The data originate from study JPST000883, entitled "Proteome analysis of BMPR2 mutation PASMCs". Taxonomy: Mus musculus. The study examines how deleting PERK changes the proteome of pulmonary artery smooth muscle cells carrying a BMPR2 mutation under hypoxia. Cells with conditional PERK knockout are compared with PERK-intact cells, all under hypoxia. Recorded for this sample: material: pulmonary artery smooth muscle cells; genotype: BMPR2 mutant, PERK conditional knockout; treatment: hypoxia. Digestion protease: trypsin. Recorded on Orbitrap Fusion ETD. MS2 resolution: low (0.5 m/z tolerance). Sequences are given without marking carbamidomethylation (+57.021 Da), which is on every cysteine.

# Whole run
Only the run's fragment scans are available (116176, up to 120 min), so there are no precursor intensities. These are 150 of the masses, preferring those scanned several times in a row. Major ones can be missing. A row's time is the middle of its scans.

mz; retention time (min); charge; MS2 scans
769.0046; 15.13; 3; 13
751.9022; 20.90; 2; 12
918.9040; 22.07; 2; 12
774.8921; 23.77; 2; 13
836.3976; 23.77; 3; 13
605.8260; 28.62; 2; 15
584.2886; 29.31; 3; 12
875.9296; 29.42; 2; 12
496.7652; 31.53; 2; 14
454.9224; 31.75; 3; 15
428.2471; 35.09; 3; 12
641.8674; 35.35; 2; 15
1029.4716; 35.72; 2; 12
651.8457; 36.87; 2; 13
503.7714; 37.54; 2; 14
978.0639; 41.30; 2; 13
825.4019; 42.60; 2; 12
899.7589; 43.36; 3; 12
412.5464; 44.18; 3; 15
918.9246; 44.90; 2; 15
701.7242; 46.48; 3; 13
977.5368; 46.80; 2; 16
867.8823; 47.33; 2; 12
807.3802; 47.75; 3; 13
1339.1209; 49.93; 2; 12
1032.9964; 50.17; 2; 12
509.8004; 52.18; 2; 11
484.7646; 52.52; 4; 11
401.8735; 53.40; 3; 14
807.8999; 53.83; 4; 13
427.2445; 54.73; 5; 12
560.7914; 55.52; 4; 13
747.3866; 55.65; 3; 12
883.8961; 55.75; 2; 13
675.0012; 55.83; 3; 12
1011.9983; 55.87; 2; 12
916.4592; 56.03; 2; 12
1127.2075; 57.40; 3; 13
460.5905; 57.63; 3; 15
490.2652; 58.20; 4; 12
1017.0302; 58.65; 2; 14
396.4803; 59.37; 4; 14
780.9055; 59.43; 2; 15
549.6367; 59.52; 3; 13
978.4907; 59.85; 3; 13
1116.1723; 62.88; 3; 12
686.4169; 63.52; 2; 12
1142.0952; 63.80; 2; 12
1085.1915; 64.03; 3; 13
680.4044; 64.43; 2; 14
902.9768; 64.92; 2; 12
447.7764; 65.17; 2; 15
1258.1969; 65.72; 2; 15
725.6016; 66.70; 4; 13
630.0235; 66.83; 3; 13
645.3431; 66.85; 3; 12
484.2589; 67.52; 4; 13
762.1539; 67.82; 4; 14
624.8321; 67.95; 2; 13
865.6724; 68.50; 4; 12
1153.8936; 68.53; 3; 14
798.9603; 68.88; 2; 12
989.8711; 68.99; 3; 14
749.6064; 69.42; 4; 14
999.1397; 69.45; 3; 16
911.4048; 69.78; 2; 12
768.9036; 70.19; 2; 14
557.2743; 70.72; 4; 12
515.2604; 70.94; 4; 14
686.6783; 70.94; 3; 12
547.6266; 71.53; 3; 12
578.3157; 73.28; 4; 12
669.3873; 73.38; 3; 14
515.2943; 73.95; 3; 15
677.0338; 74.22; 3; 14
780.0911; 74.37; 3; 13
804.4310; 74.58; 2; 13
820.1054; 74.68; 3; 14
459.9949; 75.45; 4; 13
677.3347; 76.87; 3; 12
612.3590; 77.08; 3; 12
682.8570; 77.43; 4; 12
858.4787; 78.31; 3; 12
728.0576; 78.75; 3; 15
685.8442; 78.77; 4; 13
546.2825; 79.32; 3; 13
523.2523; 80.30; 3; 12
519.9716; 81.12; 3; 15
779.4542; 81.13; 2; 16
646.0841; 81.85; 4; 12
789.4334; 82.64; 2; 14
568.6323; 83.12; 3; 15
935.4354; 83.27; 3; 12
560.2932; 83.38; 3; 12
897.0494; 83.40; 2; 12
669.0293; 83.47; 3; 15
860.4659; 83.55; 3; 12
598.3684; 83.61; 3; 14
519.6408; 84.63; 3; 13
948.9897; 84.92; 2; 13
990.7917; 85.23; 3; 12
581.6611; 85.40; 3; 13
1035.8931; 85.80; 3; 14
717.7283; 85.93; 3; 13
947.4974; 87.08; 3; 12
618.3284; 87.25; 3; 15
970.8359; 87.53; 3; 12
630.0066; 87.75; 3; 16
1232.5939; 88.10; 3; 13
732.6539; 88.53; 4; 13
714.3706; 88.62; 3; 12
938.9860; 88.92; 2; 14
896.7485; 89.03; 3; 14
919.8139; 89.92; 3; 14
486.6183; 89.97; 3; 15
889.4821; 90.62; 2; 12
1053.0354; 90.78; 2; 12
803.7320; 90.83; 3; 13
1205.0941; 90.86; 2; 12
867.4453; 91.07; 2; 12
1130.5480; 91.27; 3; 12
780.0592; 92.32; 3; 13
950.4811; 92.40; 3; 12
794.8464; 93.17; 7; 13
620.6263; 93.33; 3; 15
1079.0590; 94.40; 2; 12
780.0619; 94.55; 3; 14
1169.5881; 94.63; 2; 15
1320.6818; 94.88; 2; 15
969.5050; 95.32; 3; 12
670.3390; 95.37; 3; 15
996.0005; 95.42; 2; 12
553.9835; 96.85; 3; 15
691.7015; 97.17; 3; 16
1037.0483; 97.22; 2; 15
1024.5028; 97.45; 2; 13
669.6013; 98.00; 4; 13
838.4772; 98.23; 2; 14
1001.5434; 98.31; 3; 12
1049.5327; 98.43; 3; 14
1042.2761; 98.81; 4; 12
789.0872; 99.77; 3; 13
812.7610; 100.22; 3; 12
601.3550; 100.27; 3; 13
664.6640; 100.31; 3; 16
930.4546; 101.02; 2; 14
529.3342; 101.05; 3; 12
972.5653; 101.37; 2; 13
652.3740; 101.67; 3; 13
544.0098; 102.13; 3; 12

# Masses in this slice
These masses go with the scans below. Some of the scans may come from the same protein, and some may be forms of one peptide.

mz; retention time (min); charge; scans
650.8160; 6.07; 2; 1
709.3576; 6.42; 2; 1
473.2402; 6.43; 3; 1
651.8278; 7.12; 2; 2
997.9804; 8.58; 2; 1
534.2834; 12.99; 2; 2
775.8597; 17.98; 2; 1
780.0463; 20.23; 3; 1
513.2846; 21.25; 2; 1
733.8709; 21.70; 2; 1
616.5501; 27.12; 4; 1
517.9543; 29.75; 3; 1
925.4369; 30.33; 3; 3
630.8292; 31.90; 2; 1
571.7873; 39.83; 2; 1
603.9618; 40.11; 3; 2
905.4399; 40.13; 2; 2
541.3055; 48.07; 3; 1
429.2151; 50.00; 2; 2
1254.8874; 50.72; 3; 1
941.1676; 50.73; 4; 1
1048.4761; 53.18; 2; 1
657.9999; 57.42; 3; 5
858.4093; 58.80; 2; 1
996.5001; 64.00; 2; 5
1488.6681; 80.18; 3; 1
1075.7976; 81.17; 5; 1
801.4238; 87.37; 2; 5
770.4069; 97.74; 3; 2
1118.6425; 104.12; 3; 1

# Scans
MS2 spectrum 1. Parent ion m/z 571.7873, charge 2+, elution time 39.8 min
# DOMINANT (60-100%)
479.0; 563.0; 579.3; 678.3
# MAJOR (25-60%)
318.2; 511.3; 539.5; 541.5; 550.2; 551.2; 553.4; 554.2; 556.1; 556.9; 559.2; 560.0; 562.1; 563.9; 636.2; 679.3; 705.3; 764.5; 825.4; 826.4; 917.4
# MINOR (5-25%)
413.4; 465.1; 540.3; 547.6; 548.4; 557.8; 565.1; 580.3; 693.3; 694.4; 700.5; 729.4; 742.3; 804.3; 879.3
Peak labels: 413.4 y6^2+, 465.1 b4, 479.0 y7^2+, 563.0 parent-H2O^2+, 579.3 y4, 580.3 y4 isotope, 678.3 y5, 679.3 y5 isotope, 693.3 b6-H2O, 825.4 y6, 826.4 y6 isotope
Hits:
1. GEMFVFKER, probability 0.99
Protein: Matrix metalloproteinase-14 (Mmp14, P53690)

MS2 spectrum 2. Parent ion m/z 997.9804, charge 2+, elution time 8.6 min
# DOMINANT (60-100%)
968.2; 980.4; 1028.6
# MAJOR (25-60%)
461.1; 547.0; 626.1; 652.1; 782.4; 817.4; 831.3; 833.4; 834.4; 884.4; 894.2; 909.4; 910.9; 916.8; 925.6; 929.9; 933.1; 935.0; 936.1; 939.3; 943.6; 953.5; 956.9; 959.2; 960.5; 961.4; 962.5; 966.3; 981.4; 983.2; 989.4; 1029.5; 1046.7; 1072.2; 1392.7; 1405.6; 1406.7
Peak labels: 461.1 y4, 831.3 b8-NH3, 833.4 y7, 1392.7 y13, 1405.6 b13, 1406.7 b13 isotope
Hits:
1. SEEEQSSASVKKDETNVK, probability 0.90
Protein: Heterogeneous nuclear ribonucleoproteins C1/C2 (Hnrnpc, Q9Z204)

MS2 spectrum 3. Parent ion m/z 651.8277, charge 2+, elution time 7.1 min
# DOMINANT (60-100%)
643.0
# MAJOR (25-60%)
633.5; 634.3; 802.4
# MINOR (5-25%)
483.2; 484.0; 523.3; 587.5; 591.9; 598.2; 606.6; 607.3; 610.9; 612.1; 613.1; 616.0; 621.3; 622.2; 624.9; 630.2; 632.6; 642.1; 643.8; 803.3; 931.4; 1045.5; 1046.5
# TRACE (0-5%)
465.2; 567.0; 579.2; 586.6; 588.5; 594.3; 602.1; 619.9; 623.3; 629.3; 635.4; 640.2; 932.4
Peak labels: 483.2 b4-H2O, 523.3 y9^2+, 587.5 y10^2+, 598.2 b5, 643.0 parent-H2O^2+, 802.4 y7, 803.3 y7 isotope, 931.4 y8, 932.4 y8 isotope, 1045.5 y9, 1046.5 y9 isotope
Hits:
1. EKNEPEMAAKR, probability 0.99
Protein: Alpha-2-macroglobulin receptor-associated protein (Lrpap1, P55302)

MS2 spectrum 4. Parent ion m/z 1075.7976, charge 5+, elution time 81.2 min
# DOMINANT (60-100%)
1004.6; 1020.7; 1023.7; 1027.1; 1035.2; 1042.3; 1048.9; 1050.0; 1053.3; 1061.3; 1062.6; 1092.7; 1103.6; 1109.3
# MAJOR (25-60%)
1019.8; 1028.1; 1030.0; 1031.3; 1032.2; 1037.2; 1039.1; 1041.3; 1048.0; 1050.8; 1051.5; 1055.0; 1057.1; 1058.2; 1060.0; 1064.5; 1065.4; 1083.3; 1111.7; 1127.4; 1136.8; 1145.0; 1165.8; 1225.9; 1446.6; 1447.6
Peak labels: nothing assigned
Hits: unassigned

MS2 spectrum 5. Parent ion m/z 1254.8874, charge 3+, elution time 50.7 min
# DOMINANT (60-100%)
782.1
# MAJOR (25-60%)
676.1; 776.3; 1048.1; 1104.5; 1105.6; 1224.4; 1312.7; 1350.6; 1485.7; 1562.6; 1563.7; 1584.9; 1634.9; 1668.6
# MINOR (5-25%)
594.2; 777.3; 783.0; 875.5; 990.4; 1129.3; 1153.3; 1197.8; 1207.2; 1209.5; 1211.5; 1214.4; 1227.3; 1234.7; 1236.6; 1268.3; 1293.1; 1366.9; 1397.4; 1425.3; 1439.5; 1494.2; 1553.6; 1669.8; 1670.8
Peak labels: 594.2 b7, 676.1 y11^2+, 776.3 y6, 782.1 y13^2+, 875.5 y23^3+ or y7, 990.4 y8, 1104.5 y9, 1105.6 y9 isotope, 1312.7 y23^2+, 1350.6 y11, 1553.6 b17, 1562.6 y13, 1563.7 y13 isotope, 1584.9 y28^2+, 1668.6 b18
Hits:
1. ASAGHAVSITQDDGGADDWETDPDFVNDVSEKEQR selected as M+1, probability 0.85
2. another sequence or form, probability 0.15
Protein: Src substrate cortactin (Cttn, Q60598)

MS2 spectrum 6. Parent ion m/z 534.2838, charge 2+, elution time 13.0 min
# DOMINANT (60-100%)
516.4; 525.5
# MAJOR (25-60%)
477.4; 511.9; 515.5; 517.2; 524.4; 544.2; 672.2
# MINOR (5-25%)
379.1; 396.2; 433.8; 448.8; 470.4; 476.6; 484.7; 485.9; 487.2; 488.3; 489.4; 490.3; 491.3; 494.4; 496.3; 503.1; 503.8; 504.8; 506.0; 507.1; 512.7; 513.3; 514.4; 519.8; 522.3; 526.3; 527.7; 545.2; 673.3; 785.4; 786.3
Peak labels: 379.1 b4-NH3, 396.2 b4, 477.4 y9^2+, 487.2 y4, 525.5 parent-H2O^2+, 544.2 y5, 545.2 y5 isotope, 672.2 y6, 673.3 y6 isotope, 785.4 y7, 786.3 y7 isotope
Hits:
1. NPALQGPQSR, probability 0.99
Protein: Interleukin-3 receptor class 2 subunit beta (Csf2rb2, P26954) (or a close relative)

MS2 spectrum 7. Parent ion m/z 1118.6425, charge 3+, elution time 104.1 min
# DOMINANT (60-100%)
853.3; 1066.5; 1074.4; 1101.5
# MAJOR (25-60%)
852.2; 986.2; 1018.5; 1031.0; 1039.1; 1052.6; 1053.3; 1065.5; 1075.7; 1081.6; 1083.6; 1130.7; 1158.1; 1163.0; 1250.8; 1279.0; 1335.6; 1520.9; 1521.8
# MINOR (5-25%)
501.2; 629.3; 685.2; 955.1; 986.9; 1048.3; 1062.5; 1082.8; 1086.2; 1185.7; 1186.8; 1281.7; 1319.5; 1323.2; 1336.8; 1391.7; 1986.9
Peak labels: 685.2 y6, 852.2 b16^2+, 1066.5 b11, 1081.6 y10, 1082.8 y10 isotope, 1279.0 b25^2+, 1335.6 b26^2+, 1391.7 b27^2+
Hits:
1. ALVIAPLFGIAQVVYFLGIAESLLGLLQEPQA, probability 0.60
2. another sequence or form, probability 0.40
Protein: Mitochondrial glutamate carrier 1 (Slc25a22, Q9D6M3), if the peptide is right

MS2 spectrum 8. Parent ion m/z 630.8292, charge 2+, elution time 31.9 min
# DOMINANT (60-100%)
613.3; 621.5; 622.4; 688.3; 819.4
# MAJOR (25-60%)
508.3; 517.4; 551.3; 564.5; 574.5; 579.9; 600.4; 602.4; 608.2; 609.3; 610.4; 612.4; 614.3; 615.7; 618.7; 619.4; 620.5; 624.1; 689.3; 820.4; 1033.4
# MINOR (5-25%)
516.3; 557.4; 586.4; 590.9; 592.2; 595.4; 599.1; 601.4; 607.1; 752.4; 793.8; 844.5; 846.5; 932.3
Peak labels: 517.4 y8^2+, 551.3 y4, 574.5 y9^2+, 621.5 parent-H2O^2+, 688.3 y5, 689.3 y5 isotope, 819.4 y6, 820.4 y6 isotope, 932.3 y7, 1033.4 y8
Hits:
1. INTLMHYNVR, probability 0.99
Protein: Plexin-B2 (Plxnb2, B2RXS4)

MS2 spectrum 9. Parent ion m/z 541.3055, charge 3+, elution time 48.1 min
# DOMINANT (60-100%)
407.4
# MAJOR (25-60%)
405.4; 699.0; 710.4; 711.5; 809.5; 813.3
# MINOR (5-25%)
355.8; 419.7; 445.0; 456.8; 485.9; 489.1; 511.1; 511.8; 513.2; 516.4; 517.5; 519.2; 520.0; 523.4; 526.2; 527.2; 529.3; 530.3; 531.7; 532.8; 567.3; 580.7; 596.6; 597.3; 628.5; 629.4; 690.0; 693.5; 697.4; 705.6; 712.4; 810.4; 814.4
Peak labels: 355.8 b9^2+, 405.4 b10^2+, 407.4 y8^2+, 456.8 y9^2+, 489.1 y4, 526.2 b7, 567.3 b14^2+, 705.6 y16^2+, 710.4 b9, 809.5 b10, 810.4 b10 isotope, 813.3 y8, 814.4 y8 isotope
Hits:
1. LVAGGAGLAVPGGLGEQR, probability 0.90
Protein: Polycystin-2 (Pkd2, O35245)

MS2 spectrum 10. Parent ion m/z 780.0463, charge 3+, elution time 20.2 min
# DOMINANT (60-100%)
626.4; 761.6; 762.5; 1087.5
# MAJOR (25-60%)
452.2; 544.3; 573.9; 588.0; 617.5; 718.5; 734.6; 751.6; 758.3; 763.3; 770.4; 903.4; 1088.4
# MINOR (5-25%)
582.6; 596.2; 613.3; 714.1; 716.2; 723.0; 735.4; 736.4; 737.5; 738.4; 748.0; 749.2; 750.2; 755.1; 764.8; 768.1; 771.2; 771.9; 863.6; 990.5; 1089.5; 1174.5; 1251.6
Peak labels: 452.2 y8^2+, 544.3 y10^2+, 573.9 b13-H2O^2+, 582.6 b13^2+, 588.0 y11^2+, 596.2 y5, 613.3 b6, 617.5 b14-H2O^2+, 626.4 b14^2+, 718.5 b16^2+, 903.4 y8, 990.5 y9, 1087.5 y10, 1088.4 y10 isotope, 1174.5 y11, 1251.6 b14
Hits:
1. QAAARDPPAGASASPSPPLSSCSR, probability 0.90
Protein: Polycystin-2 (Pkd2, O35245)

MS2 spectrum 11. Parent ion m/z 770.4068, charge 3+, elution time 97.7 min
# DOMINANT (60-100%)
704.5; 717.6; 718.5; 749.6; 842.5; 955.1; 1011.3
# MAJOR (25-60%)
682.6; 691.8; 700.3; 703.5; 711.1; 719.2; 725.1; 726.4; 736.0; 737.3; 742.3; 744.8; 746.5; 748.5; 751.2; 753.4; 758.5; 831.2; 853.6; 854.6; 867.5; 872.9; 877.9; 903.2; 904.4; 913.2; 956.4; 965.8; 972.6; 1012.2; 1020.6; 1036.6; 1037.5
Peak labels: 867.5 b16^2+, 972.6 y8
Hits:
1. AAQPTDDPLSLLDPLWTLNKT, probability 0.60
2. another sequence or form, probability 0.40
Protein: Tyrosine-protein phosphatase non-receptor type 23 (Ptpn23, Q6PB44), if the peptide is right

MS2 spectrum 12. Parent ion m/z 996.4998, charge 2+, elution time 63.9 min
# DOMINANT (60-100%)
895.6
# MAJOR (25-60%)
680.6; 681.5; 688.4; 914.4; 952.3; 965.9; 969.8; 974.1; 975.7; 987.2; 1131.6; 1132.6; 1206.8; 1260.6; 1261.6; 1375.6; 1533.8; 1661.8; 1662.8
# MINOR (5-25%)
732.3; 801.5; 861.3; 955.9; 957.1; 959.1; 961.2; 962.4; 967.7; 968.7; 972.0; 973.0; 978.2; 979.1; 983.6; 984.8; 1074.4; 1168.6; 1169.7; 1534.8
Peak labels: 688.4 y6, 732.3 b8, 801.5 y7, 861.3 b9, 895.6 y17^2+, 914.4 y8, 961.2 y18^2+, 1131.6 y10, 1132.6 y10 isotope, 1260.6 y11, 1261.6 y11 isotope, 1375.6 y12, 1533.8 y14, 1534.8 y14 isotope, 1661.8 y16, 1662.8 y16 isotope
Hits:
1. AMKGAGTDEGCLIEILASR, probability 0.99
Protein: Annexin A4 (Anxa4, P97429)

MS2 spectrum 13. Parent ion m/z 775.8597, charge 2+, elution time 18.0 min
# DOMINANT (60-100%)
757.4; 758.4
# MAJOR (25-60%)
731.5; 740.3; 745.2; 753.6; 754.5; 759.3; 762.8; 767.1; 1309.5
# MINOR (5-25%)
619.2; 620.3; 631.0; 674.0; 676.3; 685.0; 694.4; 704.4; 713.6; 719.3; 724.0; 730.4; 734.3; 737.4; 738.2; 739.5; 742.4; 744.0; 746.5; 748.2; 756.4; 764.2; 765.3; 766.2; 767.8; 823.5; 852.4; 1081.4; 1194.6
Peak labels: 719.3 y12^2+, 767.1 parent-H2O^2+, 852.4 y7, 1081.4 y9, 1194.6 y10, 1309.5 y11
Hits:
1. IKDINDQMDESSR, probability 0.90
Protein: Pleckstrin homology-like domain family B member 2 (Phldb2, Q8K1N2)

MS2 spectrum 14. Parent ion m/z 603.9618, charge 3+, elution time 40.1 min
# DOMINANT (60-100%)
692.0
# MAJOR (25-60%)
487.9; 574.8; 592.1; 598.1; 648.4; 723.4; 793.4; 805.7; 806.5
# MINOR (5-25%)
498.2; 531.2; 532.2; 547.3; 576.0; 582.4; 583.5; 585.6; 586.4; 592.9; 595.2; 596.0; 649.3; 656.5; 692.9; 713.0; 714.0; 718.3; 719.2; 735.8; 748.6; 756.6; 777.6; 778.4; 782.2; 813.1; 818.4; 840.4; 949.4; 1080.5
Peak labels: 487.9 y8^2+, 498.2 b5-NH3, 531.2 y9^2+, 574.8 y10^2+, 598.1 parent-H2O^3+, 648.4 y11^2+, 692.0 y12^2+, 748.6 y13^2+, 805.7 y14^2+, 818.4 b8-H2O
Hits:
1. QADLSFSSPVEMKNEK, probability 0.99
Protein: Heterogeneous nuclear ribonucleoproteins C1/C2 (Hnrnpc, Q9Z204)

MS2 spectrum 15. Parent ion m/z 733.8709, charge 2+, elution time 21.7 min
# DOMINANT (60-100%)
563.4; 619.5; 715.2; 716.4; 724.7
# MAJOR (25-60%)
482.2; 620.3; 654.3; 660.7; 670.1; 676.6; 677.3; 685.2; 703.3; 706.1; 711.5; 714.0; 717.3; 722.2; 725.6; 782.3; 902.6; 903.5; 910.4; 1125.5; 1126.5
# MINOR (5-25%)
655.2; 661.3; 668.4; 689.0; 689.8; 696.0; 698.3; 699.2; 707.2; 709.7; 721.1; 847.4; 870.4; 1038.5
Peak labels: 482.2 y4, 563.4 y10^2+, 654.3 y6, 655.2 y6 isotope, 676.6 y12^2+, 724.7 parent-H2O^2+, 782.3 y7, 870.4 b8, 910.4 y8, 1038.5 y9, 1125.5 y10, 1126.5 y10 isotope
Hits:
1. DILSQQQGDHVAR, probability 0.99
Protein: Calcium-binding and coiled-coil domain-containing protein 1 (Calcoco1, Q8CGU1)

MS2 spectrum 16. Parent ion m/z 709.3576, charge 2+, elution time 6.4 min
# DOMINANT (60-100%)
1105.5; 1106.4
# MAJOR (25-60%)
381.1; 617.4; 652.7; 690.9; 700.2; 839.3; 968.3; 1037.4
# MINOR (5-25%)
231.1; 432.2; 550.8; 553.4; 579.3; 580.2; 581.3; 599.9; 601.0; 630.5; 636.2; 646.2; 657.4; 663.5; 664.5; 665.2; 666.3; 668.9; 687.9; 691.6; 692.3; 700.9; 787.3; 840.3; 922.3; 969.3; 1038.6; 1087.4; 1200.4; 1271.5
Peak labels: 381.1 y3, 432.2 b4-H2O, 553.4 y9^2+, 579.3 b5, 617.4 y10^2+, 636.2 b11^2+, 652.7 y11^2+, 666.3 b6, 700.2 parent-H2O^2+, 839.3 y7, 840.3 y7 isotope, 922.3 b8, 968.3 y8, 969.3 y8 isotope, 1037.4 b9, 1038.6 b9 isotope, 1087.4 y9-H2O, 1105.5 y9, 1106.4 y9 isotope, 1200.4 b10, 1271.5 b11
Hits:
1. LAKHESQQDYAK, probability 0.99
Protein: Src substrate cortactin (Cttn, Q60598)

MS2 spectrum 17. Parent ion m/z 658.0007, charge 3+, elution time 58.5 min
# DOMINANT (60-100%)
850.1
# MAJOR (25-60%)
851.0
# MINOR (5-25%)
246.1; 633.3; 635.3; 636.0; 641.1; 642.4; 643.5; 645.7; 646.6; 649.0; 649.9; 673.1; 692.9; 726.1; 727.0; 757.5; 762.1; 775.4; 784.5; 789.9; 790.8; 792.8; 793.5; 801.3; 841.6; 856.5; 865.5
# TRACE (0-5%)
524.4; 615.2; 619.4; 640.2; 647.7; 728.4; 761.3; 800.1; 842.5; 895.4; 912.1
Peak labels: 692.9 b12^2+, 757.5 b13^2+
Hits:
1. CPITESLHYPSVEAQLK, probability 0.75
2. another sequence or form, probability 0.25
Protein: Ankyrin repeat domain-containing protein 53 (Ankrd53, Q3V0J4), if the peptide is right

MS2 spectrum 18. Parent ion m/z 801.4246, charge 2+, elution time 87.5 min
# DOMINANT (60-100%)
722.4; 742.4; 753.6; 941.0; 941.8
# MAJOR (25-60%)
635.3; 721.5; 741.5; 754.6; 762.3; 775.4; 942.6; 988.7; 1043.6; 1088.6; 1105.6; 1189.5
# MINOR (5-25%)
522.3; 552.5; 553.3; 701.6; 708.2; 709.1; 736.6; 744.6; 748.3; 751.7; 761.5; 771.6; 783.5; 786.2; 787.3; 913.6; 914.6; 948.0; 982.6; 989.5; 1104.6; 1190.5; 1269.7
Peak labels: nothing assigned
Hits: no peptide assigned

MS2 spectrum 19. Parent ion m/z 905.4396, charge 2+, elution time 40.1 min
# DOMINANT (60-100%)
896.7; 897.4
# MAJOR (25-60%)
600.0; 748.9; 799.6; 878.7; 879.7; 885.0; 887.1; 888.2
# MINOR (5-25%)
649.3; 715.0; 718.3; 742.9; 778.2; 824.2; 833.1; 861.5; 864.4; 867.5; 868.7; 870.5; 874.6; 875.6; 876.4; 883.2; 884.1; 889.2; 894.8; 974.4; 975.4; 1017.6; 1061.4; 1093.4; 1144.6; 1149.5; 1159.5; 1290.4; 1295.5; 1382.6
Peak labels: 649.3 y5, 778.2 y6, 896.7 parent-H2O^2+, 974.4 y8, 1061.4 y9, 1144.6 b11-NH3, 1295.5 y11, 1382.6 y12
Hits:
1. QADLSFSSPVEMKNEK, probability 0.90
Protein: Heterogeneous nuclear ribonucleoproteins C1/C2 (Hnrnpc, Q9Z204)

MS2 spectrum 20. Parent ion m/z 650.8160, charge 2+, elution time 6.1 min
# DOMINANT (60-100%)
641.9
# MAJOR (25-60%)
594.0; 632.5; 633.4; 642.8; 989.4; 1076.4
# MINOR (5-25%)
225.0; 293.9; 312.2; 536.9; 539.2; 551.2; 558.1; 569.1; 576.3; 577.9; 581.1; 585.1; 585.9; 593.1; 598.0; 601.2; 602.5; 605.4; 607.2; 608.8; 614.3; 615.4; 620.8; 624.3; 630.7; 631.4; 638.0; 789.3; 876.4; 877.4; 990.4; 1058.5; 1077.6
Peak labels: 225.0 b2, 551.2 b6-H2O, 569.1 b6, 607.2 y11^2+, 641.9 parent-H2O^2+, 789.3 y7, 876.4 y8, 877.4 y8 isotope, 989.4 y9, 990.4 y9 isotope, 1076.4 y10, 1077.6 y10 isotope
Hits:
1. SHSLSGARDNEK, probability 0.99
Protein: Transmembrane protein 184B (Tmem184b, Q8BG09)

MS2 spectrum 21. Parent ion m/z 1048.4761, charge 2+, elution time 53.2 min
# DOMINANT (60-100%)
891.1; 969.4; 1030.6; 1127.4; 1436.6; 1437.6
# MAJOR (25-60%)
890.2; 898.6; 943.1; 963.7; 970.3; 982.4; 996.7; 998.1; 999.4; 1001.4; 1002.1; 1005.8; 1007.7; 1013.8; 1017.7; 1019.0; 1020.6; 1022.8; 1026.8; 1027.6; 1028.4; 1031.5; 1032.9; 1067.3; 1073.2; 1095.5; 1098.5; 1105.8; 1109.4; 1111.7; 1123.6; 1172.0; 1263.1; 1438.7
Peak labels: 898.6 y15^2+, 969.4 y8, 970.3 y8 isotope, 1098.5 y9, 1127.4 b10, 1436.6 y12
Hits:
1. VNSMDLPQLEPDTSYCAR, probability 0.90
Protein: Interleukin-3 receptor class 2 subunit beta (Csf2rb2, P26954)

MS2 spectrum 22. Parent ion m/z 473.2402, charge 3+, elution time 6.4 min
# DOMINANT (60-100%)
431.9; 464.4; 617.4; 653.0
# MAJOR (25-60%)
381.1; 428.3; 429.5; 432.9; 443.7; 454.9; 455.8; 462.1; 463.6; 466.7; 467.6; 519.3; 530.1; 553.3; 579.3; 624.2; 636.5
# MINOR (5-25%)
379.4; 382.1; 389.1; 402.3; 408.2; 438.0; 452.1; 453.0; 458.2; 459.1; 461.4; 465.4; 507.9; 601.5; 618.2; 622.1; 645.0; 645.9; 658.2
Same neutral mass as scan 16, at another charge and at about the same time. Shared peaks include scan 16's b5, b11^2+, y3, y9^2+, y10^2+ and y11^2+.
Peak labels: 381.1 y3, 519.3 b9^2+, 553.3 y9^2+, 579.3 b5, 617.4 y10^2+, 624.2 y5, 636.5 b11^2+, 653.0 y11^2+
Hits:
1. LAKHESQQDYAK, probability 0.99
Protein: Src substrate cortactin (Cttn, Q60598)

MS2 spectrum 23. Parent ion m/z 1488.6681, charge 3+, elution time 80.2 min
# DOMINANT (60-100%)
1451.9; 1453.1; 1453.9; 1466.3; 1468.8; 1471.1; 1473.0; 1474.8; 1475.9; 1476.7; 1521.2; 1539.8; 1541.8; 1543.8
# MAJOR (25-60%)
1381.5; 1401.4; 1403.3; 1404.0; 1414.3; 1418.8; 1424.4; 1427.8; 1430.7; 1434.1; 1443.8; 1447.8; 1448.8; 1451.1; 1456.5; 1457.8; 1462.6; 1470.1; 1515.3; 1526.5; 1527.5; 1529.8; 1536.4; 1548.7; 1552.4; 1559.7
Peak labels: nothing assigned
Hits: no confident match

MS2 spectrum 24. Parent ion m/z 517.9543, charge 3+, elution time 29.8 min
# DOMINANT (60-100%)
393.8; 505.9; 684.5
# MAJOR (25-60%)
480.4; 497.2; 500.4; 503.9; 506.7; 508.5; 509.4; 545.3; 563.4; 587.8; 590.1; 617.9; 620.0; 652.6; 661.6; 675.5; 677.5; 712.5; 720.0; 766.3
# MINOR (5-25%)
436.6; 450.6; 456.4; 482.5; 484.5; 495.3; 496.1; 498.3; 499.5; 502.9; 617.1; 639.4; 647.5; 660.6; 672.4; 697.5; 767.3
Peak labels: 393.8 y6^2+, 495.3 y8^2+ or b9-H2O^2+, 545.3 y4, 563.4 y9^2+, 620.0 y10^2+, 684.5 y11^2+, 720.0 y12^2+, 766.3 b7, 767.3 b7 isotope
Hits:
1. LAELHSDLKIQER, probability 0.99
Protein: Alpha-2-macroglobulin receptor-associated protein (Lrpap1, P55302)

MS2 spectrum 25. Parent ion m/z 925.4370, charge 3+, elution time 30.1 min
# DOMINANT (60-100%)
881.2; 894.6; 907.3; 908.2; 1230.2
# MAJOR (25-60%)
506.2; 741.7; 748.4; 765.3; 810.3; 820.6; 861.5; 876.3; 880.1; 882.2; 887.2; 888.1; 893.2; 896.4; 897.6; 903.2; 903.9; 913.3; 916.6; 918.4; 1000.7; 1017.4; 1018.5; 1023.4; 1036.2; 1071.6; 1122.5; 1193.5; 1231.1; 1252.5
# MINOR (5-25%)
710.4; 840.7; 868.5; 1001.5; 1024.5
Peak labels: 506.2 y4, 748.4 y7, 765.3 b15^2+, 820.6 y25^3+, 861.5 y8, 893.2 y18^2+, 918.4 y9, 1000.7 y20^2+, 1017.4 y10, 1036.2 y21^2+, 1230.2 y25^2+, 1252.5 b25^2+
Hits:
1. WESDDAASQTGHGVSTQVGLGGQPHPR, probability 0.90
Protein: Polycystin-2 (Pkd2, O35245)

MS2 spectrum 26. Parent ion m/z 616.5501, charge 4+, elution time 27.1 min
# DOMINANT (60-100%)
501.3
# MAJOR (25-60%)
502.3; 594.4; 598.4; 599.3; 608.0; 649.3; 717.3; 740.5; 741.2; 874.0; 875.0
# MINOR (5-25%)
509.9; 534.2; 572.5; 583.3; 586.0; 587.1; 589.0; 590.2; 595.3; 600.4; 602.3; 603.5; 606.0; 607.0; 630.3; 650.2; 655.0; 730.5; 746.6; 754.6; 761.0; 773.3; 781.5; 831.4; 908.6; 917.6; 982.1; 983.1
Peak labels: 501.3 y4, 502.3 y4 isotope, 630.3 y5 or b12^2+, 717.3 y6, 730.5 b14^2+, 761.0 y14^2+, 874.0 b17^2+, 917.6 b18^2+, 982.1 b19^2+
Hits:
1. IISANGCKVDNSSLTGESEPQTR, probability 0.90
Protein: Sodium/potassium-transporting ATPase subunit alpha-1 (Atp1a1, Q8VDN2)

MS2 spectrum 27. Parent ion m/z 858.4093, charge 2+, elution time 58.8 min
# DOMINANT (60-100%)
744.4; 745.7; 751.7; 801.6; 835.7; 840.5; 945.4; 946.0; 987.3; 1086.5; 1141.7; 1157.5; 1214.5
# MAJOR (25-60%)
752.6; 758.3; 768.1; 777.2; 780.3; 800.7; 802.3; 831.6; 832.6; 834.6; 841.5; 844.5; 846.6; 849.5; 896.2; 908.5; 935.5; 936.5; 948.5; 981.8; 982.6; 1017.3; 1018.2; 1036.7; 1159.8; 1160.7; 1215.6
Peak labels: nothing assigned
Hits: none found

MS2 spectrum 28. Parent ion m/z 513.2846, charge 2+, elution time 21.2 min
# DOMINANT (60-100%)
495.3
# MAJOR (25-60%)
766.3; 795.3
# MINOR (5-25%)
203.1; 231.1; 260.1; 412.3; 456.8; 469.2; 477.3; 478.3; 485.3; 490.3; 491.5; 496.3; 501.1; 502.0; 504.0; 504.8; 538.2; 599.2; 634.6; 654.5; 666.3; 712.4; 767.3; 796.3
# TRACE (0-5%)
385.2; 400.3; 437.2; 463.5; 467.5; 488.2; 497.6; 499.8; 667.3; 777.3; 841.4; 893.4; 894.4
Peak labels: 260.1 y2, 456.8 y8^2+, 504.0 parent-H2O^2+, 599.2 y5, 712.4 y6, 766.3 b7, 767.3 b7 isotope, 841.4 y7
Hits:
1. LAELHSDLK, probability 0.99
Protein: Alpha-2-macroglobulin receptor-associated protein (Lrpap1, P55302)

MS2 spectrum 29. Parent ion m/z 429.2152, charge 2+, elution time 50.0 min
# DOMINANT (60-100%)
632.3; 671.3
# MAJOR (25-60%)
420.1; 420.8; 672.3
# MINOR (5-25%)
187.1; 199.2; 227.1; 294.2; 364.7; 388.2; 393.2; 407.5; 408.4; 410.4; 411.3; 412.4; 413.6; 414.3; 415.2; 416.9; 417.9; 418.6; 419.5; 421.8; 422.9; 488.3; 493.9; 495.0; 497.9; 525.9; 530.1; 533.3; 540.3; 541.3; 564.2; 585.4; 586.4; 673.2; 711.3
Compared with scan 1, this peptide measures about 285.14 Da lighter. Shifted by that mass: that scan's y4 to 294.2 (y2 here), y5 to 393.2 (y3 here), y6 to 540.3 (y4 here).
Peak labels: 187.1 b2, 294.2 y2, 393.2 y3, 420.1 parent-H2O^2+, 540.3 y4, 564.2 b5, 671.3 y5, 672.3 y5 isotope, 711.3 b6
Hits:
1. GEMFVFK, probability 0.98
Protein: Matrix metalloproteinase-14 (Mmp14, P53690) (or a close relative)

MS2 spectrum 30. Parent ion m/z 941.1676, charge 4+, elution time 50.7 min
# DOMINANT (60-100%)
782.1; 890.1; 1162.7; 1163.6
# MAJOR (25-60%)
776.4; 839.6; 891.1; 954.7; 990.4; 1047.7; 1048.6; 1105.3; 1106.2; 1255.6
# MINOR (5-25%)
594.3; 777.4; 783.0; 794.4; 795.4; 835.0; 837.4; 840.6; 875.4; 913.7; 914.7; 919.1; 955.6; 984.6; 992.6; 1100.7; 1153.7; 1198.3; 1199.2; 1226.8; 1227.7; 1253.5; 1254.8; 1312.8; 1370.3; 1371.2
Peak labels: 594.3 b7, 776.4 y6, 782.1 y13^2+, 794.4 b9, 835.0 b18^2+, 837.4 y22^3+, 839.6 y14^2+, 875.4 y7, 890.1 y15^2+, 919.1 b19-H2O^2+, 954.7 y16^2+, 990.4 y8, 992.6 b20^2+, 1047.7 y17^2+, 1100.7 b22^2+, 1105.3 y18^2+, 1162.7 y19^2+, 1198.3 y20^2+, 1226.8 y21^2+, 1253.5 b13, 1312.8 y23^2+, 1370.3 y24^2+
Hits:
1. ASAGHAVSITQDDGGADDWETDPDFVNDVSEKEQR, probability 0.99
Protein: Src substrate cortactin (Cttn, Q60598)

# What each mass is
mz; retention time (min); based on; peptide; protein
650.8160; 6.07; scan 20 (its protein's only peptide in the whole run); SHSLSGARDNEK; Tmem184b (rests on one peptide)
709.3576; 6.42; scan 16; LAKHESQQDYAK; Cttn
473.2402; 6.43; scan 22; LAKHESQQDYAK; Cttn
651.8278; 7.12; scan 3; EKNEPEMAAKR; Lrpap1
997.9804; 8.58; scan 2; SEEEQSSASVKKDETNVK; Hnrnpc
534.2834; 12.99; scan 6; NPALQGPQSR; Csf2rb2 (or a close relative)
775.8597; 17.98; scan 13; IKDINDQMDESSR; Phldb2
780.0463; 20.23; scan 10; QAAARDPPAGASASPSPPLSSCSR; Pkd2
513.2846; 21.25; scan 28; LAELHSDLK; Lrpap1
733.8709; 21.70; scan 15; DILSQQQGDHVAR; Calcoco1
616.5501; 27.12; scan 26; IISANGCKVDNSSLTGESEPQTR; Atp1a1
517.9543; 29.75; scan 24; LAELHSDLKIQER; Lrpap1
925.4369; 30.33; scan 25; WESDDAASQTGHGVSTQVGLGGQPHPR; Pkd2
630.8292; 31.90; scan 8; INTLMHYNVR; Plxnb2
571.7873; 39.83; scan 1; GEMFVFKER; Mmp14
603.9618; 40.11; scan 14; QADLSFSSPVEMKNEK; Hnrnpc
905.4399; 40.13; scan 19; QADLSFSSPVEMKNEK; Hnrnpc
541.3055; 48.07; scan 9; LVAGGAGLAVPGGLGEQR; Pkd2
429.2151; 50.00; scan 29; GEMFVFK; Mmp14 (or a close relative)
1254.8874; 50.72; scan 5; ASAGHAVSITQDDGGADDWETDPDFVNDVSEKEQR selected as M+1; Cttn
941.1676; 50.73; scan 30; ASAGHAVSITQDDGGADDWETDPDFVNDVSEKEQR; Cttn
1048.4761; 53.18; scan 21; VNSMDLPQLEPDTSYCAR; Csf2rb2
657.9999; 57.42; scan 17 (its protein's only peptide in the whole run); CPITESLHYPSVEAQLK (uncertain); Ankrd53, if the peptide is right (rests on one peptide)
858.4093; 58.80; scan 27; unassigned; -
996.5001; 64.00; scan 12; AMKGAGTDEGCLIEILASR; Anxa4
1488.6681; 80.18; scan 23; unassigned; -
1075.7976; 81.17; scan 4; unassigned; -
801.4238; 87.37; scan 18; unassigned; -
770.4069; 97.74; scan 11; AAQPTDDPLSLLDPLWTLNKT (uncertain); Ptpn23, if the peptide is right
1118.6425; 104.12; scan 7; ALVIAPLFGIAQVVYFLGIAESLLGLLQEPQA (uncertain); Slc25a22, if the peptide is right

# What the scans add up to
- Scans 1 and 29: 2 peptides of Matrix metalloproteinase-14 (Mmp14, P53690). These scans cover residues 331-339 of its 582 residues. 1 of the peptides could also come from a close relative.
- Scans 2, 14 and 19: 2 peptides of Heterogeneous nuclear ribonucleoproteins C1/C2 (Hnrnpc, Q9Z204). These scans cover residues 225-258 of its 313 residues.
- Scans 3, 24 and 28: 3 peptides of Alpha-2-macroglobulin receptor-associated protein (Lrpap1, P55302). These scans cover residues 41-51 and 79-91 of its 360 residues.
- Scans 5, 16, 22 and 30: 2 peptides of Src substrate cortactin (Cttn, Q60598). These scans cover residues 4-38 and 293-304 of its 546 residues.
- Scans 6 and 21: 2 peptides of Interleukin-3 receptor class 2 subunit beta (Csf2rb2, P26954). These scans cover residues 397-414 and 509-518 of its 878 residues. 1 of the peptides could also come from a close relative.
- Scans 9, 10 and 25: 3 peptides of Polycystin-2 (Pkd2, O35245). These scans cover residues 29-46, 57-80 and 914-940 of its 966 residues.